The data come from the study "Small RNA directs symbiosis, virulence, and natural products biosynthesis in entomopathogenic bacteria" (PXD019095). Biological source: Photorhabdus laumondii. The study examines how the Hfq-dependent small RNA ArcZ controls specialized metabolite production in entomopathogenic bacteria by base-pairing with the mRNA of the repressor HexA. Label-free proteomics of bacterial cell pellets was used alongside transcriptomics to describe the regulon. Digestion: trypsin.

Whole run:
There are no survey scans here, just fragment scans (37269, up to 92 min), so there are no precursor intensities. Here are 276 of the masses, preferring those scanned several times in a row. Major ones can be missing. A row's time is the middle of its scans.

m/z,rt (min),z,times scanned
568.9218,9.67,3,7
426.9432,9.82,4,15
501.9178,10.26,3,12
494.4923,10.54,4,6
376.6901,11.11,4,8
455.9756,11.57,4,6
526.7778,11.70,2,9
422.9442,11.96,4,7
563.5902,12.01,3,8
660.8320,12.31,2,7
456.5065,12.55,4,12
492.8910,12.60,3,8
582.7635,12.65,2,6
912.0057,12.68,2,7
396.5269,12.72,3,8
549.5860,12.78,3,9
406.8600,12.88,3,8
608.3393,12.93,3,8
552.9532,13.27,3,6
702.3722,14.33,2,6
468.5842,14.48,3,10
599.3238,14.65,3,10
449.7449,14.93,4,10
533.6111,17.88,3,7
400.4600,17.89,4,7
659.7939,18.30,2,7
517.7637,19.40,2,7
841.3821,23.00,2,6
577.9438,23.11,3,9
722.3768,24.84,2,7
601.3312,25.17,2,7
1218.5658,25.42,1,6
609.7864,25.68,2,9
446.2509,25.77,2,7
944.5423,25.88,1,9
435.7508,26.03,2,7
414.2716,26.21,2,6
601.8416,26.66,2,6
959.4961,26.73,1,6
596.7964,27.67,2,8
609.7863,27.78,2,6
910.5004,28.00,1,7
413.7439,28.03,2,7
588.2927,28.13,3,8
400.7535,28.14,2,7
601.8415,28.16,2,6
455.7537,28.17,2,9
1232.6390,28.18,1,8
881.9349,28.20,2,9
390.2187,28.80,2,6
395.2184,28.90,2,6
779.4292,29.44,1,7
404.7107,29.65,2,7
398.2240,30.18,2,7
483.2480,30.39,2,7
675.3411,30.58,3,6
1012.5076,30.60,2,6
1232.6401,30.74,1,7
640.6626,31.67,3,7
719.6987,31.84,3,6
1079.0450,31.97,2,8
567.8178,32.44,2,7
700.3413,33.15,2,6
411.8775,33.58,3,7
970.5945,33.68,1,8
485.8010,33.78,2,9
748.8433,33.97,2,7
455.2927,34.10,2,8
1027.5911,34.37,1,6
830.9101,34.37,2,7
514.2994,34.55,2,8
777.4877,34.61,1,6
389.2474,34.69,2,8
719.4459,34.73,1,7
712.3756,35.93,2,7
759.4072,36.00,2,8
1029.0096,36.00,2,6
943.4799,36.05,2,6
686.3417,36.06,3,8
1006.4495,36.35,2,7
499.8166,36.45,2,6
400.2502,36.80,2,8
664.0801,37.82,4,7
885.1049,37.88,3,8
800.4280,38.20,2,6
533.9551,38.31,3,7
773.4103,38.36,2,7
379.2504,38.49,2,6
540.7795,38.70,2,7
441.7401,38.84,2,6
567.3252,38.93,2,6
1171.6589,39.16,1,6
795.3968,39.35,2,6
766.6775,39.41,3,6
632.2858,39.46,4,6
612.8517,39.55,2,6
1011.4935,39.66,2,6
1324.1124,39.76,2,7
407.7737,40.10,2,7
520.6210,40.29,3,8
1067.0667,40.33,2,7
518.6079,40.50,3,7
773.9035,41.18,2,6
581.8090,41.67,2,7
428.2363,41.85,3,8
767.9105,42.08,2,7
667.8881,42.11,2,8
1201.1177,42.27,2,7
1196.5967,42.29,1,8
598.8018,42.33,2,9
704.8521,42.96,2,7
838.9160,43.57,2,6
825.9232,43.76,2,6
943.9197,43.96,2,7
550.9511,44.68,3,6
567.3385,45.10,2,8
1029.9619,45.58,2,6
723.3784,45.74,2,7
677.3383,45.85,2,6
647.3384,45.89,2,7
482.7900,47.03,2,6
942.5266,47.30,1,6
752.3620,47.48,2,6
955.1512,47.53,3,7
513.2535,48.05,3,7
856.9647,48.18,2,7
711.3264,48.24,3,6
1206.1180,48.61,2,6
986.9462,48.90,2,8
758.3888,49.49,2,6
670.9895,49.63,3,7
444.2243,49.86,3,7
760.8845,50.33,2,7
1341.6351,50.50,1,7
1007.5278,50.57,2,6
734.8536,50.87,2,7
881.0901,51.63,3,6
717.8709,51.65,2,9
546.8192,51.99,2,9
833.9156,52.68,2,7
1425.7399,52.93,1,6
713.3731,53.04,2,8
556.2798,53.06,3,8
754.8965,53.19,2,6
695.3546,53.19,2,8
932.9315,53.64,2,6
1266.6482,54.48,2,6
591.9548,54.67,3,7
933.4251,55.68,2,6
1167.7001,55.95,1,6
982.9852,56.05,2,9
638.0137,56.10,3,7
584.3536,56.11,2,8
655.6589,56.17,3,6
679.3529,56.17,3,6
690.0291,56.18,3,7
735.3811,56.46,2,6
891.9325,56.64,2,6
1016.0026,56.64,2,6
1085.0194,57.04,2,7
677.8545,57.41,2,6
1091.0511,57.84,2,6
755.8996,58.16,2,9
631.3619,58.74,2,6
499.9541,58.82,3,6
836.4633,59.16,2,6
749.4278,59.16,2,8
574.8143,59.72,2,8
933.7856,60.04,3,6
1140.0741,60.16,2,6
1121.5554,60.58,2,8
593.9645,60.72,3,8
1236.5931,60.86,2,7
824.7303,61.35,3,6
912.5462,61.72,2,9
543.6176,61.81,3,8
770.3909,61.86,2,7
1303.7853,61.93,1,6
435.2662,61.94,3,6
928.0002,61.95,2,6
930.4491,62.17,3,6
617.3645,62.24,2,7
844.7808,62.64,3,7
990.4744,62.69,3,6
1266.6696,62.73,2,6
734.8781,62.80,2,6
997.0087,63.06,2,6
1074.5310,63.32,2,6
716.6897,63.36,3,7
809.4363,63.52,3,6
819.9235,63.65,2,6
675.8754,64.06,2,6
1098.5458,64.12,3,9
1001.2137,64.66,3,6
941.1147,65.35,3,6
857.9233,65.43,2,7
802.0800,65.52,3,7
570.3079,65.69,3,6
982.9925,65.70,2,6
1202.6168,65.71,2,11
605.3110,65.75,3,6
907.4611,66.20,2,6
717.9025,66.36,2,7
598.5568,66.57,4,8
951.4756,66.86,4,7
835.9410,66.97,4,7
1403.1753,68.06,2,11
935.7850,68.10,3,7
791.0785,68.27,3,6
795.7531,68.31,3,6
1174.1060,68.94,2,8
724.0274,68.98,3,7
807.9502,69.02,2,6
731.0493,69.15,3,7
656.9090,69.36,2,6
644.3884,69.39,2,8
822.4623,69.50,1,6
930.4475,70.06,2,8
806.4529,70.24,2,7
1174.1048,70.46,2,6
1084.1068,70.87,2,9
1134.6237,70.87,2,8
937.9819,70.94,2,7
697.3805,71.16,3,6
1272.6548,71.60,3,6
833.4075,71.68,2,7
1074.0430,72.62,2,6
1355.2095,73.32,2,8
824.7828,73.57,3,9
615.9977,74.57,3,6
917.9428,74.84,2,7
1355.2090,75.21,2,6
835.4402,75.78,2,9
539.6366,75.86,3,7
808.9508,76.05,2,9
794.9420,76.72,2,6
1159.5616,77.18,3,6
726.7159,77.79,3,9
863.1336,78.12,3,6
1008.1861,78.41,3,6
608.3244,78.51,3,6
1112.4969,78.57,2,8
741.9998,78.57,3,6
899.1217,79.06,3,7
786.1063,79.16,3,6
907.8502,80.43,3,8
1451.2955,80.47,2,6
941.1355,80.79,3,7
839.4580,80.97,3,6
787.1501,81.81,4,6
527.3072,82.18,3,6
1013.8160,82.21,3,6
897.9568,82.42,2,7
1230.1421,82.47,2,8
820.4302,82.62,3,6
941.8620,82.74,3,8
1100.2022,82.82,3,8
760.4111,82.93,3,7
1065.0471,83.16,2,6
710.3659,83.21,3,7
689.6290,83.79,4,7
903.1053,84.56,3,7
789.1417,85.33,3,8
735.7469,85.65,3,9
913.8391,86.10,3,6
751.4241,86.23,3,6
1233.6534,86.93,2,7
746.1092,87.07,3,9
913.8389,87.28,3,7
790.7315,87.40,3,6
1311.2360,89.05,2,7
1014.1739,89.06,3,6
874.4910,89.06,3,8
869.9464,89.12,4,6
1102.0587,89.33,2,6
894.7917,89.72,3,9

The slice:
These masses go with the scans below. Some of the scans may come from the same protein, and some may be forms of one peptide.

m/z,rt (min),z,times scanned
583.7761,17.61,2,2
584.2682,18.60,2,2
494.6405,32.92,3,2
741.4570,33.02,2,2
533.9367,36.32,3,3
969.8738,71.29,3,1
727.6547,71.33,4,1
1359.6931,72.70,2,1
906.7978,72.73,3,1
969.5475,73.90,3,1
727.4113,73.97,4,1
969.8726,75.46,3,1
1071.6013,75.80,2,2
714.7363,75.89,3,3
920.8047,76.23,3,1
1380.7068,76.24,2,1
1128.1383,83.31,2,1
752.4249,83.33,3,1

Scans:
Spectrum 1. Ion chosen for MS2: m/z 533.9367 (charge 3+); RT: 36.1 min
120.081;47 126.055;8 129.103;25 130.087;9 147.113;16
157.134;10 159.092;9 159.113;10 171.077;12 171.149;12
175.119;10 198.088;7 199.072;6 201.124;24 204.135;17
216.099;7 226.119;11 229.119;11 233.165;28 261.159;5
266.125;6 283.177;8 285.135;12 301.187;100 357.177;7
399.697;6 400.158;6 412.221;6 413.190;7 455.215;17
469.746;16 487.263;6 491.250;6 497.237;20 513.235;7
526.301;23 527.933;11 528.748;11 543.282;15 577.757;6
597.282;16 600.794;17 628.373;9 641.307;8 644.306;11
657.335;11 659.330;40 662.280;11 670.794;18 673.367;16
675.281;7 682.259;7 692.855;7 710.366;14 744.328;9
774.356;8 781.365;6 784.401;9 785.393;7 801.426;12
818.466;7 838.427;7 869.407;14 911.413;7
Match: QSALDFHQFPQPGK - secure, 99%
Annotation: y1 at 147.113 | y2 at 204.135 | y3 at 301.187 | y5 at 526.301 | y6 at 673.367 | y7 at 801.426 | y8++ at 469.746 | y9++ at 543.282 | y10++ at 600.794 | y11++ at 657.335 | y12++ at 692.855 | y13+++ at 491.250 | b2 at 216.099 | y1-H2O at 129.103 | y1-NH3 at 130.087 | y3-H2O at 283.177 | y4-NH3 at 412.221 | y7-NH3 at 784.401 | b2-H2O at 198.088 | b2-NH3 at 199.072 | b5-H2O at 497.237 | b6-H2O at 644.306 | b7-H2O at 781.365 | b8-H2O++ at 455.215 | b9-H2O++ at 528.748 | b11-H2O++ at 641.307 | parent-H2O+++ at 527.933 | internal PQ at 226.119 | internal HQ at 266.125 | internal FH at 285.135 | internal DFH at 400.158 | internal FHQ at 413.190 | immonium F at 120.081 | y7-NH3 M+1 at 785.393
Looks chimeric with: DLQIYMQR/2 at m/z 533.77, with y1 at 175.119 | b2 at 229.119 | b3 at 357.177 | y4 at 597.282 | y5 at 710.366 | y6 at 838.427

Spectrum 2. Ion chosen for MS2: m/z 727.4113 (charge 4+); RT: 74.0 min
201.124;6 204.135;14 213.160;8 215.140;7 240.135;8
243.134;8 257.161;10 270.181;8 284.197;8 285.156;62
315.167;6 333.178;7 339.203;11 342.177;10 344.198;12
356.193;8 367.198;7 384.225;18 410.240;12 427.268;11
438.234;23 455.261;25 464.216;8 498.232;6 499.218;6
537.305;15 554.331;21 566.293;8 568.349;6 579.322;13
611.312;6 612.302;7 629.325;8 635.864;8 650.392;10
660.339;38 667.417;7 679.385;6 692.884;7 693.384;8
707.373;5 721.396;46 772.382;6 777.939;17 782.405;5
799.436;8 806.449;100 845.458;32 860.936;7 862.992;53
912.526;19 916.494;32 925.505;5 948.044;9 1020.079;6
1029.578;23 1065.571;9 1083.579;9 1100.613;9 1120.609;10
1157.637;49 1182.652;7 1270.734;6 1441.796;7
Match: GNLVAVISNGSAVLGLGNIGALAGKPVMEGK - secure, 99%
Annotation: y2 at 204.135 | y3 at 333.178 | y4 at 464.216 | y6 at 660.339 | y8 at 845.458 | y9 at 916.494 | y10 at 1029.578 | y11 at 1100.613 | y12 at 1157.637 | y12++ at 579.322 | y13++ at 635.864 | y14++ at 692.884 | y15 at 1441.796 | y15++ at 721.396 | y16++ at 777.939 | y17++ at 806.449 | y18++ at 862.992 | y19++ at 912.526 | y20++ at 948.044 | y22++ at 1020.079 | y24++ at 1120.609 | b3 at 285.156 | b4 at 384.225 | b5 at 455.261 | b6 at 554.331 | b7 at 667.417 | b10 at 925.505 | b12 at 1083.579 | b13 at 1182.652 | y3-H2O at 315.167 | b4-NH3 at 367.198 | b5-NH3 at 438.234 | b6-NH3 at 537.305 | b7-NH3 at 650.392 | b12-H2O at 1065.571 | a3 at 257.161 | a5 at 427.268 | internal IS at 201.124 | internal LV at 213.160 | internal VAV at 270.181 | internal LVA at 284.197 | internal GLGN at 342.177 | internal NIGA at 356.193 | y14++ M+1 at 693.384

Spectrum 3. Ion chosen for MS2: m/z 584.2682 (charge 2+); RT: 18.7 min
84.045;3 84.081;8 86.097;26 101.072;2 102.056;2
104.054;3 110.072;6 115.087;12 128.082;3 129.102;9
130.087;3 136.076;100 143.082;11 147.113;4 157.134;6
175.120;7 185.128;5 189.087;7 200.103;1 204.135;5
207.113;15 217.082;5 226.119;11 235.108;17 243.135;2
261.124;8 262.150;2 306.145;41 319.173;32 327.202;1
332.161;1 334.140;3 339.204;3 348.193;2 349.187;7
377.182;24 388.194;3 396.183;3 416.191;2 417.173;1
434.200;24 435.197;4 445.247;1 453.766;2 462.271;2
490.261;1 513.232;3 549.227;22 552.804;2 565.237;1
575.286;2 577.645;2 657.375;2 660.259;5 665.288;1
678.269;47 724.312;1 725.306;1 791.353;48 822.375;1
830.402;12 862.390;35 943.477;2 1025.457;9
Match: AAYAIEDN[+0.9840]GSR - secure, 99%
Annotation: y1 at 175.120 | y2 at 262.150 | y3 at 319.173 | y4 at 434.200 | y5 at 549.227 | y6 at 678.269 | y7 at 791.353 | y7++ at 396.183 | y8 at 862.390 | y9 at 1025.457 | y9++ at 513.232 | b2 at 143.082 | b3 at 306.145 | b4 at 377.182 | y4-H2O at 416.191 | y4-NH3 at 417.173 | y6-H2O at 660.259 | a2 at 115.087 | a4 at 349.187 | internal AI-CO at 157.134 | internal AI at 185.128 | internal AY-CO at 207.113 | internal AY at 235.108 | internal IE at 243.135 | internal YAI at 348.193 | immonium E-H2O at 84.045 | immonium L/I at 86.097 | immonium E at 102.056 | immonium Y at 136.076 | y4 M+1 at 435.197

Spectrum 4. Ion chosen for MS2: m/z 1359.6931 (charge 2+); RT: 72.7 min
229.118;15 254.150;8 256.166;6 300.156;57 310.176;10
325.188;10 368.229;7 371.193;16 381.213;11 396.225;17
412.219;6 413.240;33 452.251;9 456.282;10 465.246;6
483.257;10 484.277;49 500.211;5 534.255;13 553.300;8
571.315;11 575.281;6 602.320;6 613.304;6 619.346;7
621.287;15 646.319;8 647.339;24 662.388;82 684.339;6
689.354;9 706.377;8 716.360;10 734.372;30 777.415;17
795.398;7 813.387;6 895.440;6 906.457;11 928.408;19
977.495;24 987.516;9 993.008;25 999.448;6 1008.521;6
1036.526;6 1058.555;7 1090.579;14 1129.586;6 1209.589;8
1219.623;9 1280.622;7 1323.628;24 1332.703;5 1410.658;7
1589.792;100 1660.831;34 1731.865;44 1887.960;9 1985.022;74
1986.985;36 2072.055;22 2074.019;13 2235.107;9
Match: DLALAYSPGVAAPC[+57.0215]LEIAEDPLAAYK - secure, 99%
Annotation: y2 at 310.176 | y3 at 381.213 | y4 at 452.251 | y6 at 662.388 | y7 at 777.415 | y8 at 906.457 | y9 at 977.495 | y10 at 1090.579 | y11 at 1219.623 | y12 at 1332.703 | y14 at 1589.792 | y14++ at 795.398 | y15 at 1660.831 | y16 at 1731.865 | y18 at 1887.960 | y19 at 1985.022 | y19++ at 993.008 | y20 at 2072.055 | y20++ at 1036.526 | y21 at 2235.107 | b2 at 229.118 | b3 at 300.156 | b4 at 413.240 | b5 at 484.277 | b6 at 647.339 | b7 at 734.372 | b10 at 987.516 | b11 at 1058.555 | b12 at 1129.586 | b7-H2O at 716.360 | a5 at 456.282 | a6 at 619.346 | a7 at 706.377 | internal PGV at 254.150 | internal ALA at 256.166 | internal PGVA at 325.188 | internal PGVAA at 396.225 | internal PC[+57.0215]LE at 500.211 | internal PC[+57.0215]LEI at 613.304 | internal PC[+57.0215]LEIA at 684.339

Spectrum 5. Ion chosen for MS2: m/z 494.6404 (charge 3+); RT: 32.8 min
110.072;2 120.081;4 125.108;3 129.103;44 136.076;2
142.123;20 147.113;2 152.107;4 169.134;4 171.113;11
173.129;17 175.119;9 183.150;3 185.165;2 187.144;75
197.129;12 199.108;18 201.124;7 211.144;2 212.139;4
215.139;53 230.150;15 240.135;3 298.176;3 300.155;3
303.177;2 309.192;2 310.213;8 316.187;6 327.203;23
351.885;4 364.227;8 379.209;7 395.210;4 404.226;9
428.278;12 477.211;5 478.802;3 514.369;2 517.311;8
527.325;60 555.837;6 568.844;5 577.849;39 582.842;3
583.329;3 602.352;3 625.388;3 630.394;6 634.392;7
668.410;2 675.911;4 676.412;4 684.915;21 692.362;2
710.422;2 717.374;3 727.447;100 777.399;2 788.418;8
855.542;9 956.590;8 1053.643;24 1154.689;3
Match: ITITPTKPLITQR - secure, 99%
Annotation: y1 at 175.119 | y2 at 303.177 | y3 at 404.226 | y4 at 517.311 | y5 at 630.394 | y6 at 727.447 | y6++ at 364.227 | y7 at 855.542 | y7++ at 428.278 | y8 at 956.590 | y8++ at 478.802 | y9 at 1053.643 | y9++ at 527.325 | y10 at 1154.689 | y10++ at 577.849 | y11++ at 634.392 | y12++ at 684.915 | b2 at 215.139 | y6-NH3 at 710.422 | y10-H2O++ at 568.844 | y11-H2O++ at 625.388 | y12-H2O++ at 675.911 | b2-H2O at 197.129 | b3-H2O at 310.213 | a2 at 187.144 | internal TP-CO at 171.113 | internal PL-CO at 183.150 | internal TP at 199.108 | internal PL at 211.144 | internal TK-H2O at 212.139 | internal TK at 230.150 | internal TIT-H2O at 298.176 | internal TPT at 300.155 | internal PTK-H2O at 309.192 | internal TIT at 316.187 | internal PTK at 327.203 | y12-H2O++ M+1 at 676.412

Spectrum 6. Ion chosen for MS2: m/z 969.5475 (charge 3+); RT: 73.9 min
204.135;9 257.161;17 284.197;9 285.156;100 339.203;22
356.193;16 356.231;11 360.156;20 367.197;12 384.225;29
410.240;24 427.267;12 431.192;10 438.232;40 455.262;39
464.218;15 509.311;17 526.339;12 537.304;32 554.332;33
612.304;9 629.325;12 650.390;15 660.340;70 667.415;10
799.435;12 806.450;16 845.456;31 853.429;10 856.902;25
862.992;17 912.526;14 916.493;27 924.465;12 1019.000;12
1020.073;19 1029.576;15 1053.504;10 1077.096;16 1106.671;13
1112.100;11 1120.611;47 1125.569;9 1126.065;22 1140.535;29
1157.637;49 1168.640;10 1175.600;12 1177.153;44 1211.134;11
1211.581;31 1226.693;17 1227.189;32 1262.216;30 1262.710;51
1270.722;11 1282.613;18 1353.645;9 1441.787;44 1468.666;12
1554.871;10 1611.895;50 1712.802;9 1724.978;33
The same neutral mass as scan 2, at another charge and at about the same time. The peaks in common include that scan's y10, y12, y15, y17++, y18++, y19++, y22++ and y24++.
Match: GNLVAVISNGSAVLGLGNIGALAGKPVMEGK - secure, 98%
Annotation: y2 at 204.135 | y4 at 464.218 | y6 at 660.340 | y8 at 845.456 | y9 at 916.493 | y10 at 1029.576 | y12 at 1157.637 | y13 at 1270.722 | y15 at 1441.787 | y16 at 1554.871 | y17 at 1611.895 | y17++ at 806.450 | y18 at 1724.978 | y18++ at 862.992 | y19++ at 912.526 | y22++ at 1020.073 | y23++ at 1077.096 | y24++ at 1120.611 | y25++ at 1177.153 | y26++ at 1226.693 | y27++ at 1262.216 | b3 at 285.156 | b4 at 384.225 | b5 at 455.262 | b6 at 554.332 | b7 at 667.415 | y24-NH3++ at 1112.100 | y25-NH3++ at 1168.640 | b4-NH3 at 367.197 | b5-NH3 at 438.232 | b6-NH3 at 537.304 | b7-NH3 at 650.390 | a3 at 257.161 | a4 at 356.231 | a5 at 427.267 | a6 at 526.339 | internal LVA at 284.197 | internal NIGA at 356.193 | internal VME at 360.156 | y26++ M+1 at 1227.189 | y27++ M+1 at 1262.710

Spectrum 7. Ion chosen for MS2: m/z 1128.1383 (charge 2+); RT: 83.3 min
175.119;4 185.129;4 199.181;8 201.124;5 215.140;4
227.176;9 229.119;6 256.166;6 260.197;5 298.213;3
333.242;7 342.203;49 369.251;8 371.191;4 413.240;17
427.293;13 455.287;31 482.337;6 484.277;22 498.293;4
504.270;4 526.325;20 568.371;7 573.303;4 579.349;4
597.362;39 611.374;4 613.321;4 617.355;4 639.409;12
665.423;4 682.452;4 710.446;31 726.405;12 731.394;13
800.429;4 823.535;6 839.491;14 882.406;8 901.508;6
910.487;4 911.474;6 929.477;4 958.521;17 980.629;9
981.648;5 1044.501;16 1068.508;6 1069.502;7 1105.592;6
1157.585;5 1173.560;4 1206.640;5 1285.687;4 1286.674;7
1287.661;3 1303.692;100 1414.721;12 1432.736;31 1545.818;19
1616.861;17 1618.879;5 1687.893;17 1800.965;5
Match: LIDIIAALEPTFGGINLEDIK - probable, 90%
Annotation: y2 at 260.197 | y4 at 504.270 | y5 at 617.355 | y6 at 731.394 | y8 at 901.508 | y9 at 958.521 | y10 at 1105.592 | y11 at 1206.640 | y12 at 1303.692 | y13 at 1432.736 | y14 at 1545.818 | y15 at 1616.861 | y16 at 1687.893 | y17 at 1800.965 | b2 at 227.176 | b3 at 342.203 | b4 at 455.287 | b5 at 568.371 | b6 at 639.409 | b7 at 710.446 | b8 at 823.535 | y12-H2O at 1285.687 | y12-NH3 at 1286.674 | y13-H2O at 1414.721 | a2 at 199.181 | a4 at 427.293 | a7 at 682.452 | internal IA at 185.129 | internal ID-CO at 201.124 | internal ID at 229.119 | internal IAA at 256.166 | internal IIA at 298.213 | internal IIAA at 369.251 | internal DIIA at 413.240 | internal PTFGGI at 573.303 | y12-NH3 M+1 at 1287.661

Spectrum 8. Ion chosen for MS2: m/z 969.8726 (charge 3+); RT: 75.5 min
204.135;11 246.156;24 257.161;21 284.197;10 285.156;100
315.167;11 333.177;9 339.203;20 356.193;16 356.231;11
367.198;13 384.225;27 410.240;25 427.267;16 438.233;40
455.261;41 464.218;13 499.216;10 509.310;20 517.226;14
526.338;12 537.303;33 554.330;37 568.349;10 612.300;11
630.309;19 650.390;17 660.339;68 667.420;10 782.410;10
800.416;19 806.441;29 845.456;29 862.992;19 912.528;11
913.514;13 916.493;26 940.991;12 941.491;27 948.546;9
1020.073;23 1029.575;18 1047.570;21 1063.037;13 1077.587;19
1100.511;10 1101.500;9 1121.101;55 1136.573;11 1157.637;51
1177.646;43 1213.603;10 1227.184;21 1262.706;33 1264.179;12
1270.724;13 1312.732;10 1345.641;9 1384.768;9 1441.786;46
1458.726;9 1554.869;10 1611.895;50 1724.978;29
Against scan 6, this peptide measures about 0.98 Da heavier. Shared peaks include that scan's y13, y15, y16, y17, y18, y18++, y19++ and y22++. Moved by the same mass, divided by the ion's charge: that scan's y23++ to 1077.587, y24++ to 1121.101, y25++ to 1177.646, y26++ to 1227.184, y27++ to 1262.706.
Match: GNLVAVISN[+0.9840]GSAVLGLGNIGALAGKPVMEGK - secure, 99%
Annotation: y2 at 204.135 | y3 at 333.177 | y4 at 464.218 | y6 at 660.339 | y8 at 845.456 | y9 at 916.493 | y10 at 1029.575 | y12 at 1157.637 | y13 at 1270.724 | y14 at 1384.768 | y15 at 1441.786 | y16 at 1554.869 | y17 at 1611.895 | y18 at 1724.978 | y18++ at 862.992 | y19++ at 912.528 | y22++ at 1020.073 | y23++ at 1077.587 | y24++ at 1121.101 | y25++ at 1177.646 | y26++ at 1227.184 | y27++ at 1262.706 | b3 at 285.156 | b4 at 384.225 | b5 at 455.261 | b6 at 554.330 | b7 at 667.420 | y3-H2O at 315.167 | b4-NH3 at 367.198 | b5-NH3 at 438.233 | b6-NH3 at 537.303 | b7-NH3 at 650.390 | a3 at 257.161 | a4 at 356.231 | a5 at 427.267 | a6 at 526.338 | internal LVA at 284.197 | internal NIGA at 356.193

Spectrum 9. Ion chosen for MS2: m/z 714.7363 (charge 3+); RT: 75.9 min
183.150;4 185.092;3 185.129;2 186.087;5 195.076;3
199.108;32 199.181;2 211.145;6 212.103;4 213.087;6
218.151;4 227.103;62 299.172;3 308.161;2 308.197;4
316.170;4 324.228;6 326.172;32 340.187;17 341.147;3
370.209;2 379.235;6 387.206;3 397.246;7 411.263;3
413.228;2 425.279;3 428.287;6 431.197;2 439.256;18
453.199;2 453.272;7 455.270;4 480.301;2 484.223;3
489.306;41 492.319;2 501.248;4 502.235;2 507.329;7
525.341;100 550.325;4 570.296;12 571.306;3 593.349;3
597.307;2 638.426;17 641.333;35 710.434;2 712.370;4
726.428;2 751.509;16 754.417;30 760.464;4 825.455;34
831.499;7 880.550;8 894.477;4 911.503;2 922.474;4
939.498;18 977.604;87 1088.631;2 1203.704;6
Match: DPLIMALANPEPEILPPLAK - secure, 99%
Annotation: y2 at 218.151 | y4 at 428.287 | y5 at 525.341 | y6 at 638.426 | y7 at 751.509 | y8 at 880.550 | y9 at 977.604 | y9++ at 489.306 | y11 at 1203.704 | b2 at 213.087 | b3 at 326.172 | b4 at 439.256 | b5 at 570.296 | b6 at 641.333 | b7 at 754.417 | b8 at 825.455 | b9 at 939.498 | y4-NH3 at 411.263 | y9-H2O++ at 480.301 | y10-H2O at 1088.631 | y11-H2O++ at 593.349 | b2-H2O at 195.076 | b3-H2O at 308.161 | b9-NH3 at 922.474 | a2 at 185.092 | a7 at 726.428 | a9 at 911.503 | internal PL-CO at 183.150 | internal AL at 185.129 | internal AN at 186.087 | internal PE-CO at 199.108 | internal PL at 211.145 | internal NP at 212.103 | internal PE at 227.103 | internal LAN at 299.172 | internal LPP at 308.197 | internal IMA at 316.170 | internal PLI at 324.228 | internal PEI at 340.187 | internal NPE at 341.147 | internal ALAN at 370.209 | internal PPLA at 379.235 | internal MALA at 387.206 | internal PEPE at 453.199 | internal PEIL at 453.272 | internal PLIM at 455.270 | internal PEILP at 550.325 | b5 M+1 at 571.306

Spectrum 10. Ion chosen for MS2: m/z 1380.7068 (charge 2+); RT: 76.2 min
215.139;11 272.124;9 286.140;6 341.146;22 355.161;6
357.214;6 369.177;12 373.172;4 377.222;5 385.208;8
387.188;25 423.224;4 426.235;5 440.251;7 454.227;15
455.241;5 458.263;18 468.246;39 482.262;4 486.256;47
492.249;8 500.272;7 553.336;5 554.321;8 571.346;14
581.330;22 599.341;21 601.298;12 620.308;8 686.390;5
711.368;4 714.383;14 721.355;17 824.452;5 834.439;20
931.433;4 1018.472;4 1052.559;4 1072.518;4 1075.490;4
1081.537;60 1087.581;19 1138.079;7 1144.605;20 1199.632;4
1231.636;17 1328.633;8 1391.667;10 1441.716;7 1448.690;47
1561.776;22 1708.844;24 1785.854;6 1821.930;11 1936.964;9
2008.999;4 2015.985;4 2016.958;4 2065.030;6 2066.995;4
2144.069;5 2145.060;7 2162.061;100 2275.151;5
Match: TLGDVIPGADIFLGC[+57.0215]SGPGVLTQDMVK - secure, 99%
Annotation: y3 at 377.222 | y4 at 492.249 | y5 at 620.308 | y6 at 721.355 | y7 at 834.439 | y10 at 1087.581 | y11 at 1144.605 | y12 at 1231.636 | y13 at 1391.667 | y14 at 1448.690 | y15 at 1561.776 | y16 at 1708.844 | y17 at 1821.930 | y18 at 1936.964 | y21 at 2162.061 | y21++ at 1081.537 | y22 at 2275.151 | y22++ at 1138.079 | b2 at 215.139 | b4 at 387.188 | b5 at 486.256 | b6 at 599.341 | b9 at 824.452 | b11 at 1052.559 | b12 at 1199.632 | y21-H2O at 2144.069 | b4-H2O at 369.177 | b5-H2O at 468.246 | b6-H2O at 581.330 | a5 at 458.263 | a6 at 571.346 | internal GDV at 272.124 | internal LGD at 286.140 | internal PGAD at 341.146 | internal LGDV at 385.208 | internal PGADI at 454.227 | internal PGADIF at 601.298 | y21-H2O M+1 at 2145.060

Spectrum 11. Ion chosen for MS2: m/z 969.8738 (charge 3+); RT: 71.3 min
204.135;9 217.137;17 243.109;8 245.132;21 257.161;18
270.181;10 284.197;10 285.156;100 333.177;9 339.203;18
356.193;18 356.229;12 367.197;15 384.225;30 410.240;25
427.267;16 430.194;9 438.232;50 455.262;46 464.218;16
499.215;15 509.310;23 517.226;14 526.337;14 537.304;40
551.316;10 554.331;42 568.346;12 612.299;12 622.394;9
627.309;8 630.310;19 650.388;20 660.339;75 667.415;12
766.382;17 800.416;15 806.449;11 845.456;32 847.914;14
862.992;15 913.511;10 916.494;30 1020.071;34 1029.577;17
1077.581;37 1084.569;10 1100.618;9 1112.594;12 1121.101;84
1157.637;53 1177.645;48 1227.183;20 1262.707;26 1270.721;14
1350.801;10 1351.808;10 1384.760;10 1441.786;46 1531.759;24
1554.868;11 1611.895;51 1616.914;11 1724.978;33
The same precursor as scan 8, but 4 min earlier. Recurring here: that scan's y18, y18++, y22++, y23++, y24++, y25++, y26++ and y27++.
Match: GNLVAVISN[+0.9840]GSAVLGLGNIGALAGKPVMEGK - secure, 99%
Annotation: y2 at 204.135 | y3 at 333.177 | y4 at 464.218 | y6 at 660.339 | y8 at 845.456 | y9 at 916.494 | y10 at 1029.577 | y11 at 1100.618 | y12 at 1157.637 | y13 at 1270.721 | y14 at 1384.760 | y15 at 1441.786 | y16 at 1554.868 | y17 at 1611.895 | y17++ at 806.449 | y18 at 1724.978 | y18++ at 862.992 | y22++ at 1020.071 | y23++ at 1077.581 | y24++ at 1121.101 | y25++ at 1177.645 | y26++ at 1227.183 | y27++ at 1262.707 | b3 at 285.156 | b4 at 384.225 | b5 at 455.262 | b6 at 554.331 | b7 at 667.415 | b12 at 1084.569 | y24-NH3++ at 1112.594 | b4-NH3 at 367.197 | b5-NH3 at 438.232 | b6-NH3 at 537.304 | b7-NH3 at 650.388 | a3 at 257.161 | a4 at 356.229 | a5 at 427.267 | a6 at 526.337 | internal VAV at 270.181 | internal LVA at 284.197 | internal NIGA at 356.193

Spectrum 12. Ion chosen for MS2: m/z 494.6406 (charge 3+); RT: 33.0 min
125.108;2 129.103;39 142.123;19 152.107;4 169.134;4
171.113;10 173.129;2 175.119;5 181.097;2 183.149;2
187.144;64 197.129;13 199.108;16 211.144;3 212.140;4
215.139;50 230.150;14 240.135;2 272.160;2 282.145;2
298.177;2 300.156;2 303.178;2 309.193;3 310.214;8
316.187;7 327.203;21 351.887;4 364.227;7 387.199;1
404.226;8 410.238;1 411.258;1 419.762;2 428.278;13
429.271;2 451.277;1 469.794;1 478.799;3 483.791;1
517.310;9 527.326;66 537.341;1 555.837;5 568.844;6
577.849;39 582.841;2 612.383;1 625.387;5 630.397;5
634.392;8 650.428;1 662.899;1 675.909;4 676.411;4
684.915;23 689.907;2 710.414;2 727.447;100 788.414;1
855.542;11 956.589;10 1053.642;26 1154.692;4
The same precursor as scan 5 and at about the same time. Recurring here: scan 5's y8, y8++, y9, y9++, y10, y10++, y11++ and y12++.
Match: ITITPTKPLITQR - secure, 99%
Annotation: y1 at 175.119 | y2 at 303.178 | y3 at 404.226 | y4 at 517.310 | y5 at 630.397 | y6 at 727.447 | y6++ at 364.227 | y7 at 855.542 | y7++ at 428.278 | y8 at 956.589 | y8++ at 478.799 | y9 at 1053.642 | y9++ at 527.326 | y10 at 1154.692 | y10++ at 577.849 | y11++ at 634.392 | y12++ at 684.915 | b2 at 215.139 | b4 at 429.271 | y3-NH3 at 387.199 | y5-H2O at 612.383 | y6-NH3 at 710.414 | y7-NH3++ at 419.762 | y8-H2O++ at 469.794 | y10-H2O++ at 568.844 | y11-H2O++ at 625.387 | y12-H2O++ at 675.909 | b2-H2O at 197.129 | b3-H2O at 310.214 | b4-H2O at 411.258 | a2 at 187.144 | internal TP-CO at 171.113 | internal TP-H2O at 181.097 | internal PL-CO at 183.149 | internal TP at 199.108 | internal PL at 211.144 | internal TK-H2O at 212.140 | internal TK at 230.150 | internal TPT-H2O at 282.145 | internal TIT-H2O at 298.177 | internal TPT at 300.156 | internal PTK-H2O at 309.193 | internal TIT at 316.187 | internal PTK at 327.203 | internal PTKPL at 537.341 | internal PTKPLI at 650.428 | y12-H2O++ M+1 at 676.411

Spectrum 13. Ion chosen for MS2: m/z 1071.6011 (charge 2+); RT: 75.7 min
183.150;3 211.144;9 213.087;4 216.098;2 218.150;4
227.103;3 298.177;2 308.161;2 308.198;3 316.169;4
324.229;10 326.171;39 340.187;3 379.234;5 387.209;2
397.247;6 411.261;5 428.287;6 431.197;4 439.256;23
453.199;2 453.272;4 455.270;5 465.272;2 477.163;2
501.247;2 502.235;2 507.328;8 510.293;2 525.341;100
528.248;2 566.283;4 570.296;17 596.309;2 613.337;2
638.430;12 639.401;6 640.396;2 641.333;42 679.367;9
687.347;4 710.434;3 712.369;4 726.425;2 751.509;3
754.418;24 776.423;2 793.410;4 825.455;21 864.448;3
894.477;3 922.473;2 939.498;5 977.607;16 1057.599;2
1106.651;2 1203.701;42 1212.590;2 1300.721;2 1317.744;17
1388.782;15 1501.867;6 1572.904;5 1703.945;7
Same neutral mass as scan 9, in a different charge state and at about the same time. Recurring here: scan 9's b9, y2, y4, y5, y6, y7, y9 and y11.
Match: DPLIMALANPEPEILPPLAK - secure, 99%
Annotation: y2 at 218.150 | y4 at 428.287 | y5 at 525.341 | y6 at 638.430 | y7 at 751.509 | y9 at 977.607 | y10 at 1106.651 | y11 at 1203.701 | y12 at 1317.744 | y13 at 1388.782 | y14 at 1501.867 | y15 at 1572.904 | y16 at 1703.945 | b2 at 213.087 | b3 at 326.171 | b4 at 439.256 | b5 at 570.296 | b6 at 641.333 | b7 at 754.418 | b8 at 825.455 | b9 at 939.498 | y4-NH3 at 411.261 | y12-NH3 at 1300.721 | b3-H2O at 308.161 | b9-NH3 at 922.473 | a3 at 298.177 | a6 at 613.337 | a7 at 726.425 | internal PL-CO at 183.150 | internal PL at 211.144 | internal PE at 227.103 | internal LPP at 308.198 | internal IMA at 316.169 | internal PLI at 324.229 | internal PEI at 340.187 | internal PPLA at 379.234 | internal MALA at 387.209 | internal PEPE at 453.199 | internal PEIL at 453.272 | internal PLIM at 455.270 | internal PEPEI at 566.283 | internal PEPEIL at 679.367

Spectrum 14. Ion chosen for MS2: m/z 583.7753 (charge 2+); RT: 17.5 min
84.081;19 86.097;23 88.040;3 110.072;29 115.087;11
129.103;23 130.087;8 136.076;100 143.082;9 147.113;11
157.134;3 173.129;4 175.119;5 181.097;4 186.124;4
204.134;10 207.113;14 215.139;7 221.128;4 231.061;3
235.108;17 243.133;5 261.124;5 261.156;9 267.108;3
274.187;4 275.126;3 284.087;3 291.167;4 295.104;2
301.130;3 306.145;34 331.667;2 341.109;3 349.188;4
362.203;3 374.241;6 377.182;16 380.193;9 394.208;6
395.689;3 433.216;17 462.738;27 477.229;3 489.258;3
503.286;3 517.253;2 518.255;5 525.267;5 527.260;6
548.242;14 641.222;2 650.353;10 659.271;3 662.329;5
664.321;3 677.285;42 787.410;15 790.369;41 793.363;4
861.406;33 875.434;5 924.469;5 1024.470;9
Compared with scan 3, this peptide measures about 0.99 Da lighter. Shared peaks include that scan's b2, b3, b4 and y1. Moved by the same mass, divided by the ion's charge: scan 3's y4 to 433.216, y5 to 548.242, y6 to 677.285, y7 to 790.369, y7++ to 395.689.
Match: AAYAIEDNGSR - secure, 99%
Annotation: y1 at 175.119 | y4 at 433.216 | y5 at 548.242 | y6 at 677.285 | y7 at 790.369 | y7++ at 395.689 | y8 at 861.406 | y9 at 1024.470 | b2 at 143.082 | b3 at 306.145 | b4 at 377.182 | y6-H2O at 659.271 | a2 at 115.087 | a4 at 349.188 | internal AY-CO at 207.113 | internal IE-CO at 215.139 | internal AY at 235.108 | internal IE at 243.133 | internal YAIE at 477.229 | immonium L/I at 86.097 | immonium D at 88.040 | immonium Y at 136.076

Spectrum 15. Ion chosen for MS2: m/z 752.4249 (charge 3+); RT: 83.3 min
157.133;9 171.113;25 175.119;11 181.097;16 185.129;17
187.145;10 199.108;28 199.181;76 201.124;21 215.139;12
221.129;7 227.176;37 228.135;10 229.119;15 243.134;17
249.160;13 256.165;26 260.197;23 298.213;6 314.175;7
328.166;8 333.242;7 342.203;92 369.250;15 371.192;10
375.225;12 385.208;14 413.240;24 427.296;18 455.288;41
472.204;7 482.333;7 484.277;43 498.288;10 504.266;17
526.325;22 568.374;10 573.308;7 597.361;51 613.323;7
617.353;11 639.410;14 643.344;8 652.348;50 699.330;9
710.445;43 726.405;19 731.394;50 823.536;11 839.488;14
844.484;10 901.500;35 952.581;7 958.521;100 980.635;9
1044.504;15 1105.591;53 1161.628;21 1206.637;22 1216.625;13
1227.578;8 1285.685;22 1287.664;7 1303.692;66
Same neutral mass as scan 7, at another charge and at about the same time. Shared peaks include that scan's y4, y5, y6, y8, y9, y10, y11 and y12.
Match: LIDIIAALEPTFGGINLEDIK - secure, 99%
Annotation: y2 at 260.197 | y3 at 375.225 | y4 at 504.266 | y5 at 617.353 | y6 at 731.394 | y7 at 844.484 | y8 at 901.500 | y9 at 958.521 | y10 at 1105.591 | y11 at 1206.637 | y12 at 1303.692 | y12++ at 652.348 | b2 at 227.176 | b3 at 342.203 | b4 at 455.288 | b5 at 568.374 | b6 at 639.410 | b7 at 710.445 | b8 at 823.536 | b9 at 952.581 | y12-H2O at 1285.685 | y12-H2O++ at 643.344 | a2 at 199.181 | a4 at 427.296 | internal IA-CO at 157.133 | internal GI at 171.113 | internal PT-H2O at 181.097 | internal IA at 185.129 | internal PT at 199.108 | internal ID-CO at 201.124 | internal LE-CO at 215.139 | internal IN at 228.135 | internal ID at 229.119 | internal LE at 243.134 | internal IAA at 256.165 | internal IIA at 298.213 | internal ALE at 314.175 | internal IIAA at 369.250 | internal AALE at 385.208 | internal DIIA at 413.240 | internal NLED at 472.204 | internal PTFGGI at 573.308

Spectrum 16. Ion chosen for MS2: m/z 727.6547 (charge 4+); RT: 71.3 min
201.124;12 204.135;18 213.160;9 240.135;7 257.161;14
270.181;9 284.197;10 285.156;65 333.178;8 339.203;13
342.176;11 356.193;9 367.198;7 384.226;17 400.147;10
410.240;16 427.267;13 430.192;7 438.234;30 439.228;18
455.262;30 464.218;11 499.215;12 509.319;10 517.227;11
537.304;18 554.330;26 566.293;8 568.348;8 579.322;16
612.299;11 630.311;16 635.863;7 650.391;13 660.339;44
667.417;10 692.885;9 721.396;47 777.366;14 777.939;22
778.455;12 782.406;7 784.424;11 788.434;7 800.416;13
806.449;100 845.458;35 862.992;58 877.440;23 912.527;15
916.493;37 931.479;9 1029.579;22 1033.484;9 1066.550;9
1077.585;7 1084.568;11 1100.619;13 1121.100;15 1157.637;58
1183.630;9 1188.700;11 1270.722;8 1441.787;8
Same neutral mass as scan 8, at another charge, but 4 min earlier. Shared peaks include scan 8's y10, y12, y13, y15, y18++, y19++, y23++ and y24++.
Match: GNLVAVISN[+0.9840]GSAVLGLGNIGALAGKPVMEGK - probable, 95%
Annotation: y2 at 204.135 | y3 at 333.178 | y4 at 464.218 | y6 at 660.339 | y7 at 788.434 | y8 at 845.458 | y9 at 916.493 | y10 at 1029.579 | y11 at 1100.619 | y12 at 1157.637 | y12++ at 579.322 | y13 at 1270.722 | y13++ at 635.863 | y14++ at 692.885 | y15 at 1441.787 | y15++ at 721.396 | y16++ at 777.939 | y17++ at 806.449 | y18++ at 862.992 | y19++ at 912.527 | y23++ at 1077.585 | y24++ at 1121.100 | b3 at 285.156 | b4 at 384.226 | b5 at 455.262 | b6 at 554.330 | b7 at 667.417 | b12 at 1084.568 | b13 at 1183.630 | b4-NH3 at 367.198 | b5-NH3 at 438.234 | b6-NH3 at 537.304 | b7-NH3 at 650.391 | b12-H2O at 1066.550 | a3 at 257.161 | a5 at 427.267 | internal IS at 201.124 | internal LV at 213.160 | internal VAV at 270.181 | internal LVA at 284.197 | internal GLGN at 342.176 | internal NIGA at 356.193

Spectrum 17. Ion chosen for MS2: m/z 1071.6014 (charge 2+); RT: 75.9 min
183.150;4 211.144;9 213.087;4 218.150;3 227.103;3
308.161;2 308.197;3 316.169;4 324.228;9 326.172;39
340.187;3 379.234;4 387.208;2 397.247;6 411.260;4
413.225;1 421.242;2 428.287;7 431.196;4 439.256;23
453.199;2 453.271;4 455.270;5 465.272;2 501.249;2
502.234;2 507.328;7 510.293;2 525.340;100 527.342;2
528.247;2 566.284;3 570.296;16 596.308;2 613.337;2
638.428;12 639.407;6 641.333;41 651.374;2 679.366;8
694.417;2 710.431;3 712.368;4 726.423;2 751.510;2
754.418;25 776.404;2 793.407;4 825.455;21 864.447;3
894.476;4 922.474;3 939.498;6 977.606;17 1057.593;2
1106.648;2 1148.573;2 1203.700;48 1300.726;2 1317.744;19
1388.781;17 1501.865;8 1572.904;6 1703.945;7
The same precursor as scan 13 and at about the same time. The peaks in common include scan 13's y9, y10, y11, y12, y13, y14, y15 and y16.
Match: DPLIMALANPEPEILPPLAK - secure, 99%
Annotation: y2 at 218.150 | y4 at 428.287 | y5 at 525.340 | y6 at 638.428 | y7 at 751.510 | y9 at 977.606 | y10 at 1106.648 | y11 at 1203.700 | y12 at 1317.744 | y13 at 1388.781 | y14 at 1501.865 | y15 at 1572.904 | y16 at 1703.945 | b2 at 213.087 | b3 at 326.172 | b4 at 439.256 | b5 at 570.296 | b6 at 641.333 | b7 at 754.418 | b8 at 825.455 | b9 at 939.498 | y4-NH3 at 411.260 | y12-NH3 at 1300.726 | b3-H2O at 308.161 | b4-H2O at 421.242 | b9-NH3 at 922.474 | b11-NH3 at 1148.573 | a6 at 613.337 | a7 at 726.423 | internal PL-CO at 183.150 | internal PL at 211.144 | internal PE at 227.103 | internal LPP at 308.197 | internal IMA at 316.169 | internal PLI at 324.228 | internal PEI at 340.187 | internal PPLA at 379.234 | internal MALA at 387.208 | internal PEPE at 453.199 | internal PEIL at 453.271 | internal PLIM at 455.270 | internal PEPEI at 566.284 | internal PEPEIL at 679.366

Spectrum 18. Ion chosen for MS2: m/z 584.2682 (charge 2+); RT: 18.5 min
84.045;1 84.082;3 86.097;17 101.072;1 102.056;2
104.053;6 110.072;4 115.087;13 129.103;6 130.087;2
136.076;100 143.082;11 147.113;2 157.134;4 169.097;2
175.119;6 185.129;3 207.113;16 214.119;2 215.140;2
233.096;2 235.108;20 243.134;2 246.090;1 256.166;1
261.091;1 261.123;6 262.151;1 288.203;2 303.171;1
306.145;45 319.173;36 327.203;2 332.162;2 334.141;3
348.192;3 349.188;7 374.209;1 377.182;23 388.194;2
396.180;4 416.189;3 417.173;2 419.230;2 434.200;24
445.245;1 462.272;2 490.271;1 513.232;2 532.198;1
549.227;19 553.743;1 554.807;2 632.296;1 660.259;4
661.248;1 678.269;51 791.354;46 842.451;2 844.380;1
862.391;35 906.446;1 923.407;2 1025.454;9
Same precursor as scan 3 and at about the same time. Shared peaks include that scan's y4, y5, y6, y7, y7++, y8, y9 and y9++.
Match: AAYAIEDN[+0.9840]GSR - secure, 99%
Annotation: y1 at 175.119 | y2 at 262.151 | y3 at 319.173 | y4 at 434.200 | y5 at 549.227 | y6 at 678.269 | y7 at 791.354 | y7++ at 396.180 | y8 at 862.391 | y9 at 1025.454 | y9++ at 513.232 | b2 at 143.082 | b3 at 306.145 | b4 at 377.182 | b5 at 490.271 | y4-H2O at 416.189 | y4-NH3 at 417.173 | y5-NH3 at 532.198 | y6-H2O at 660.259 | y6-NH3 at 661.248 | y8-H2O at 844.380 | a2 at 115.087 | a4 at 349.188 | a5 at 462.272 | internal AI-CO at 157.134 | internal AI at 185.129 | internal AY-CO at 207.113 | internal IE-CO at 215.140 | internal AY at 235.108 | internal IE at 243.134 | internal YAI at 348.192 | internal AYAI at 419.230 | immonium E-H2O at 84.045 | immonium L/I at 86.097 | immonium E at 102.056 | immonium Y at 136.076

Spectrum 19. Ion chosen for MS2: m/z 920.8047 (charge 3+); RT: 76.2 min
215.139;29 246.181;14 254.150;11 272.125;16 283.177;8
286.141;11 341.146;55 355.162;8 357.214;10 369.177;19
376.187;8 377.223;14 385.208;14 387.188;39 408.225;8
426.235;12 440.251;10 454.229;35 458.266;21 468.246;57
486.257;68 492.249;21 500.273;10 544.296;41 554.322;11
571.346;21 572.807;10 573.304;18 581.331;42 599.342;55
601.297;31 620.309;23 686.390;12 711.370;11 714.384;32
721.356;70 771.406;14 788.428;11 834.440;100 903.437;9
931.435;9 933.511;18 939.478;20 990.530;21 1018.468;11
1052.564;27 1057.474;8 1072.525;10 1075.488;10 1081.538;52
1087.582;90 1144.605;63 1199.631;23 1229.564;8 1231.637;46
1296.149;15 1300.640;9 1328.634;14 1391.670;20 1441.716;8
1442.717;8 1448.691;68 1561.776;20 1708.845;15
Same neutral mass as scan 10, in a different charge state and at about the same time. Recurring here: that scan's y10, y11, y12, y13, y14, y15, y16 and y21++.
Match: TLGDVIPGADIFLGC[+57.0215]SGPGVLTQDMVK - secure, 99%
Annotation: y2 at 246.181 | y3 at 377.223 | y4 at 492.249 | y5 at 620.309 | y6 at 721.356 | y7 at 834.440 | y8 at 933.511 | y9 at 990.530 | y10 at 1087.582 | y10++ at 544.296 | y11 at 1144.605 | y11++ at 572.807 | y12 at 1231.637 | y13 at 1391.670 | y14 at 1448.691 | y15 at 1561.776 | y16 at 1708.845 | y21++ at 1081.538 | b2 at 215.139 | b4 at 387.188 | b5 at 486.257 | b6 at 599.342 | b10 at 939.478 | b11 at 1052.564 | b12 at 1199.631 | y21-H2O++ at 1072.525 | b3-H2O at 254.150 | b4-H2O at 369.177 | b5-H2O at 468.246 | b6-H2O at 581.331 | a5 at 458.266 | a6 at 571.346 | internal GDV at 272.125 | internal LGD at 286.141 | internal PGAD at 341.146 | internal DIF at 376.187 | internal LGDV at 385.208 | internal PGADI at 454.229 | internal PGADIF at 601.297

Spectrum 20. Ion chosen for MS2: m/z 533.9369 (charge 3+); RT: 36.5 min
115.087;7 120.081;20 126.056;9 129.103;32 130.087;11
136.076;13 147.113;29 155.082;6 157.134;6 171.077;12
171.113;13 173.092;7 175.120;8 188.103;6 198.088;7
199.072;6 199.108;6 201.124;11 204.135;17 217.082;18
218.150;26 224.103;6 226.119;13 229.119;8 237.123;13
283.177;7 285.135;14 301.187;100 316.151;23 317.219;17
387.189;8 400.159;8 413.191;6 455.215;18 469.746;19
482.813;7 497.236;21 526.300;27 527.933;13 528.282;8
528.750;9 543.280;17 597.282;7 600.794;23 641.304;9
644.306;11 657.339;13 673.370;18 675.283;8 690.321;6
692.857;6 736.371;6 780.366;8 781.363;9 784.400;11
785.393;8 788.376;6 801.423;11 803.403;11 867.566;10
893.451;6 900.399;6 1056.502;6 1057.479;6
The same precursor as scan 1 and at about the same time. The peaks in common include that scan's y5, y6, y7, y8++, y9++, y10++, y11++ and y12++.
Match: QSALDFHQFPQPGK - secure, 99%
Annotation: y1 at 147.113 | y2 at 204.135 | y3 at 301.187 | y5 at 526.300 | y6 at 673.370 | y7 at 801.423 | y8++ at 469.746 | y9++ at 543.280 | y10++ at 600.794 | y11++ at 657.339 | y12++ at 692.857 | y13++ at 736.371 | y1-H2O at 129.103 | y1-NH3 at 130.087 | y3-H2O at 283.177 | y7-NH3 at 784.400 | b2-H2O at 198.088 | b2-NH3 at 199.072 | b5-H2O at 497.236 | b6-H2O at 644.306 | b7-H2O at 781.363 | b8-H2O++ at 455.215 | b9-NH3 at 1057.479 | b9-H2O++ at 528.750 | b11-H2O++ at 641.304 | b12-NH3++ at 690.321 | a2 at 188.103 | parent-H2O+++ at 527.933 | internal PG at 155.082 | internal LD-CO at 201.124 | internal PQ at 226.119 | internal LD at 229.119 | internal FH at 285.135 | internal SALD at 387.189 | internal DFH at 400.159 | internal FHQ at 413.191 | immonium F at 120.081 | y7-NH3 M+1 at 785.393

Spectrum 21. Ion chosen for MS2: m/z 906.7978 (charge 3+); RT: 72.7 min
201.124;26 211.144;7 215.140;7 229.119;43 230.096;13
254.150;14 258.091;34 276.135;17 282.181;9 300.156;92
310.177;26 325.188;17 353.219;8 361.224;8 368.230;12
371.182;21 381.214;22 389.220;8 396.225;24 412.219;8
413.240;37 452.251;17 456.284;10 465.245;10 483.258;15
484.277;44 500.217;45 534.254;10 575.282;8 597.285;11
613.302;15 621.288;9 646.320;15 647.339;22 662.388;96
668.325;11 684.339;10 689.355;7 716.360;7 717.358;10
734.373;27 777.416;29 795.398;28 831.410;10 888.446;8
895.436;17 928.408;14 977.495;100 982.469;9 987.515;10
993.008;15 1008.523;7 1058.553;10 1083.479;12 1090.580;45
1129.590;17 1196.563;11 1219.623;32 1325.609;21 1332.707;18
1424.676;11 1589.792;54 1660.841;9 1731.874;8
The same neutral mass as scan 4, in a different charge state and at about the same time. Recurring here: scan 4's y10, y11, y12, y14, y14++, y15, y16 and y19++.
Match: DLALAYSPGVAAPC[+57.0215]LEIAEDPLAAYK - secure, 99%
Annotation: y2 at 310.177 | y3 at 381.214 | y4 at 452.251 | y6 at 662.388 | y7 at 777.416 | y9 at 977.495 | y10 at 1090.580 | y11 at 1219.623 | y12 at 1332.707 | y14 at 1589.792 | y14++ at 795.398 | y15 at 1660.841 | y16 at 1731.874 | y19++ at 993.008 | b2 at 229.119 | b3 at 300.156 | b4 at 413.240 | b5 at 484.277 | b6 at 647.339 | b7 at 734.373 | b9 at 888.446 | b10 at 987.515 | b11 at 1058.553 | b12 at 1129.590 | b7-H2O at 716.360 | a2 at 201.124 | a5 at 456.284 | internal PL at 211.144 | internal PC[+57.0215]-CO at 230.096 | internal PGV at 254.150 | internal PC[+57.0215] at 258.091 | internal PLA at 282.181 | internal PGVA at 325.188 | internal PLAA at 353.219 | internal PGVAA at 396.225 | internal PC[+57.0215]LE at 500.217 | internal PC[+57.0215]LEI at 613.302 | internal PC[+57.0215]LEIA at 684.339
Looks chimeric with: FGALVELNC[+57.0215]ETDFVAK/2 at m/z 906.95, with b3 at 276.135 | b4 at 389.220 | y9 at 1083.479 | y10 at 1196.563 | y11 at 1325.609 | y12 at 1424.676

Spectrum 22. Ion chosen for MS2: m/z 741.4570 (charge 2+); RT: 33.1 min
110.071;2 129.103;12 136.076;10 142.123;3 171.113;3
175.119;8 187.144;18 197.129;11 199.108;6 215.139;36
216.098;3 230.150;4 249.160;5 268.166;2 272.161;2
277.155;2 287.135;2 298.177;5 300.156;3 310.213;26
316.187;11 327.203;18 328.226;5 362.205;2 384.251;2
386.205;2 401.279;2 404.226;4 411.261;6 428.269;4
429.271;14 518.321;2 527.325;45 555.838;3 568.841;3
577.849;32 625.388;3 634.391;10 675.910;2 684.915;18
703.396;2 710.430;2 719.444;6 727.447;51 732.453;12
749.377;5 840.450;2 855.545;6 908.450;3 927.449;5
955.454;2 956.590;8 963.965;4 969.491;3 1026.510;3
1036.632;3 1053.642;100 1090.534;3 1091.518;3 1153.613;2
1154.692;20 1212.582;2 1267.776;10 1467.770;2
The same neutral mass as scan 5, in a different charge state and at about the same time. Recurring here: scan 5's y7, y8, y9, y9++, y10, y10++, y11++ and y12++.
Match: ITITPTKPLITQR - secure, 99%
Annotation: y1 at 175.119 | y3 at 404.226 | y6 at 727.447 | y7 at 855.545 | y8 at 956.590 | y9 at 1053.642 | y9++ at 527.325 | y10 at 1154.692 | y10++ at 577.849 | y11 at 1267.776 | y11++ at 634.391 | y12++ at 684.915 | b2 at 215.139 | b3 at 328.226 | b4 at 429.271 | y9-H2O++ at 518.321 | y10-H2O++ at 568.841 | y11-H2O++ at 625.388 | y12-H2O++ at 675.910 | b2-H2O at 197.129 | b3-H2O at 310.213 | b4-H2O at 411.261 | a2 at 187.144 | a4 at 401.279 | parent-H2O++ at 732.453 | internal TP-CO at 171.113 | internal TP at 199.108 | internal TK at 230.150 | internal TIT-H2O at 298.177 | internal TPT at 300.156 | internal TIT at 316.187 | internal PTK at 327.203

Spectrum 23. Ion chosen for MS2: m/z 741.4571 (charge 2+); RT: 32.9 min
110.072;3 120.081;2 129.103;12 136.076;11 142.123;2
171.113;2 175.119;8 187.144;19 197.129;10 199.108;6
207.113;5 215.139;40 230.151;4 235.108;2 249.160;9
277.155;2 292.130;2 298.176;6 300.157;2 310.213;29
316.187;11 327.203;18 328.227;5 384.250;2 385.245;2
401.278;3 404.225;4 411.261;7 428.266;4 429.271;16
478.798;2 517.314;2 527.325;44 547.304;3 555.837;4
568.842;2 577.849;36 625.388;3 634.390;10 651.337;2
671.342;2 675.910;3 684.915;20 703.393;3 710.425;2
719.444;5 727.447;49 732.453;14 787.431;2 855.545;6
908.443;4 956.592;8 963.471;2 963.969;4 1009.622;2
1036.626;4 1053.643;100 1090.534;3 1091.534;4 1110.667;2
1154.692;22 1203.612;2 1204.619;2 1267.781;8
The same precursor as scan 22 and at about the same time. Shared peaks include scan 22's y8, y9, y9++, y10, y10++, y11, y11++ and y12++.
Match: ITITPTKPLITQR - secure, 99%
Annotation: y1 at 175.119 | y3 at 404.225 | y4 at 517.314 | y6 at 727.447 | y7 at 855.545 | y8 at 956.592 | y8++ at 478.798 | y9 at 1053.643 | y9++ at 527.325 | y10 at 1154.692 | y10++ at 577.849 | y11 at 1267.781 | y11++ at 634.390 | y12++ at 684.915 | b2 at 215.139 | b3 at 328.227 | b4 at 429.271 | y6-NH3 at 710.425 | y9-NH3 at 1036.626 | y10-H2O++ at 568.842 | y11-H2O++ at 625.388 | y12-H2O++ at 675.910 | b2-H2O at 197.129 | b3-H2O at 310.213 | b4-H2O at 411.261 | a2 at 187.144 | a4 at 401.278 | parent-H2O++ at 732.453 | internal TP-CO at 171.113 | internal TP at 199.108 | internal TK at 230.151 | internal TIT-H2O at 298.176 | internal TPT at 300.157 | internal TIT at 316.187 | internal PTK at 327.203
Looks chimeric with: IYQSTTNAHINTGDGVGMALR/3 at m/z 740.37, with b2 at 277.155 | y5 at 547.304 | y7 at 703.393 | y11 at 1090.534 | y12 at 1203.612

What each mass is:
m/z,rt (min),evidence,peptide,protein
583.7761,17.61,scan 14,AAYAIEDNGSR,NADP-dependent malic enzyme (A0A6L9JEY3)
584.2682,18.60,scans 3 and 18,AAYAIEDN[+0.9840]GSR,NADP-dependent malic enzyme (A0A6L9JEY3)
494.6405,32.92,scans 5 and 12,ITITPTKPLITQR,NADP-dependent malic enzyme (A0A6L9JEY3)
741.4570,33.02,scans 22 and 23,ITITPTKPLITQR,NADP-dependent malic enzyme (A0A6L9JEY3)
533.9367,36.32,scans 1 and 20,QSALDFHQFPQPGK,NADP-dependent malic enzyme (A0A6L9JEY3)
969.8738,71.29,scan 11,GNLVAVISN[+0.9840]GSAVLGLGNIGALAGKPVMEGK,NADP-dependent malic enzyme (A0A6L9JEY3)
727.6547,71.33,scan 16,GNLVAVISN[+0.9840]GSAVLGLGNIGALAGKPVMEGK,NADP-dependent malic enzyme (A0A6L9JEY3)
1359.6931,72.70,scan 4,DLALAYSPGVAAPC[+57.0215]LEIAEDPLAAYK,NADP-dependent malic enzyme (A0A6L9JEY3)
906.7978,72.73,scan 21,DLALAYSPGVAAPC[+57.0215]LEIAEDPLAAYK,NADP-dependent malic enzyme (A0A6L9JEY3)
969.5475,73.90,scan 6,GNLVAVISNGSAVLGLGNIGALAGKPVMEGK,NADP-dependent malic enzyme (A0A6L9JEY3)
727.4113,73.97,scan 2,GNLVAVISNGSAVLGLGNIGALAGKPVMEGK,NADP-dependent malic enzyme (A0A6L9JEY3)
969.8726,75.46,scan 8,GNLVAVISN[+0.9840]GSAVLGLGNIGALAGKPVMEGK,NADP-dependent malic enzyme (A0A6L9JEY3)
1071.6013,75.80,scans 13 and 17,DPLIMALANPEPEILPPLAK,NADP-dependent malic enzyme (A0A6L9JEY3)
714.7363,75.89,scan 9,DPLIMALANPEPEILPPLAK,NADP-dependent malic enzyme (A0A6L9JEY3)
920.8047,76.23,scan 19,TLGDVIPGADIFLGC[+57.0215]SGPGVLTQDMVK,NADP-dependent malic enzyme (A0A6L9JEY3)
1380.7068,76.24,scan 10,TLGDVIPGADIFLGC[+57.0215]SGPGVLTQDMVK,NADP-dependent malic enzyme (A0A6L9JEY3)
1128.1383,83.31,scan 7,LIDIIAALEPTFGGINLEDIK,NADP-dependent malic enzyme (A0A6L9JEY3)
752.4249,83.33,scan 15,LIDIIAALEPTFGGINLEDIK,NADP-dependent malic enzyme (A0A6L9JEY3)

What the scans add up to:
- Scans 1, 2, 3, 4, 5, 6, 7, 8, 9, 10, 11, 12, 13, 14, 15, 16, 17, 18, 19, 20, 21, 22 and 23: 8 peptides of NADP-dependent malic enzyme (GPY51_00960, A0A6L9JEY3). These scans cover residues 7-59, 64-94, 119-139, 238-275 and 280-299 of its 759 residues.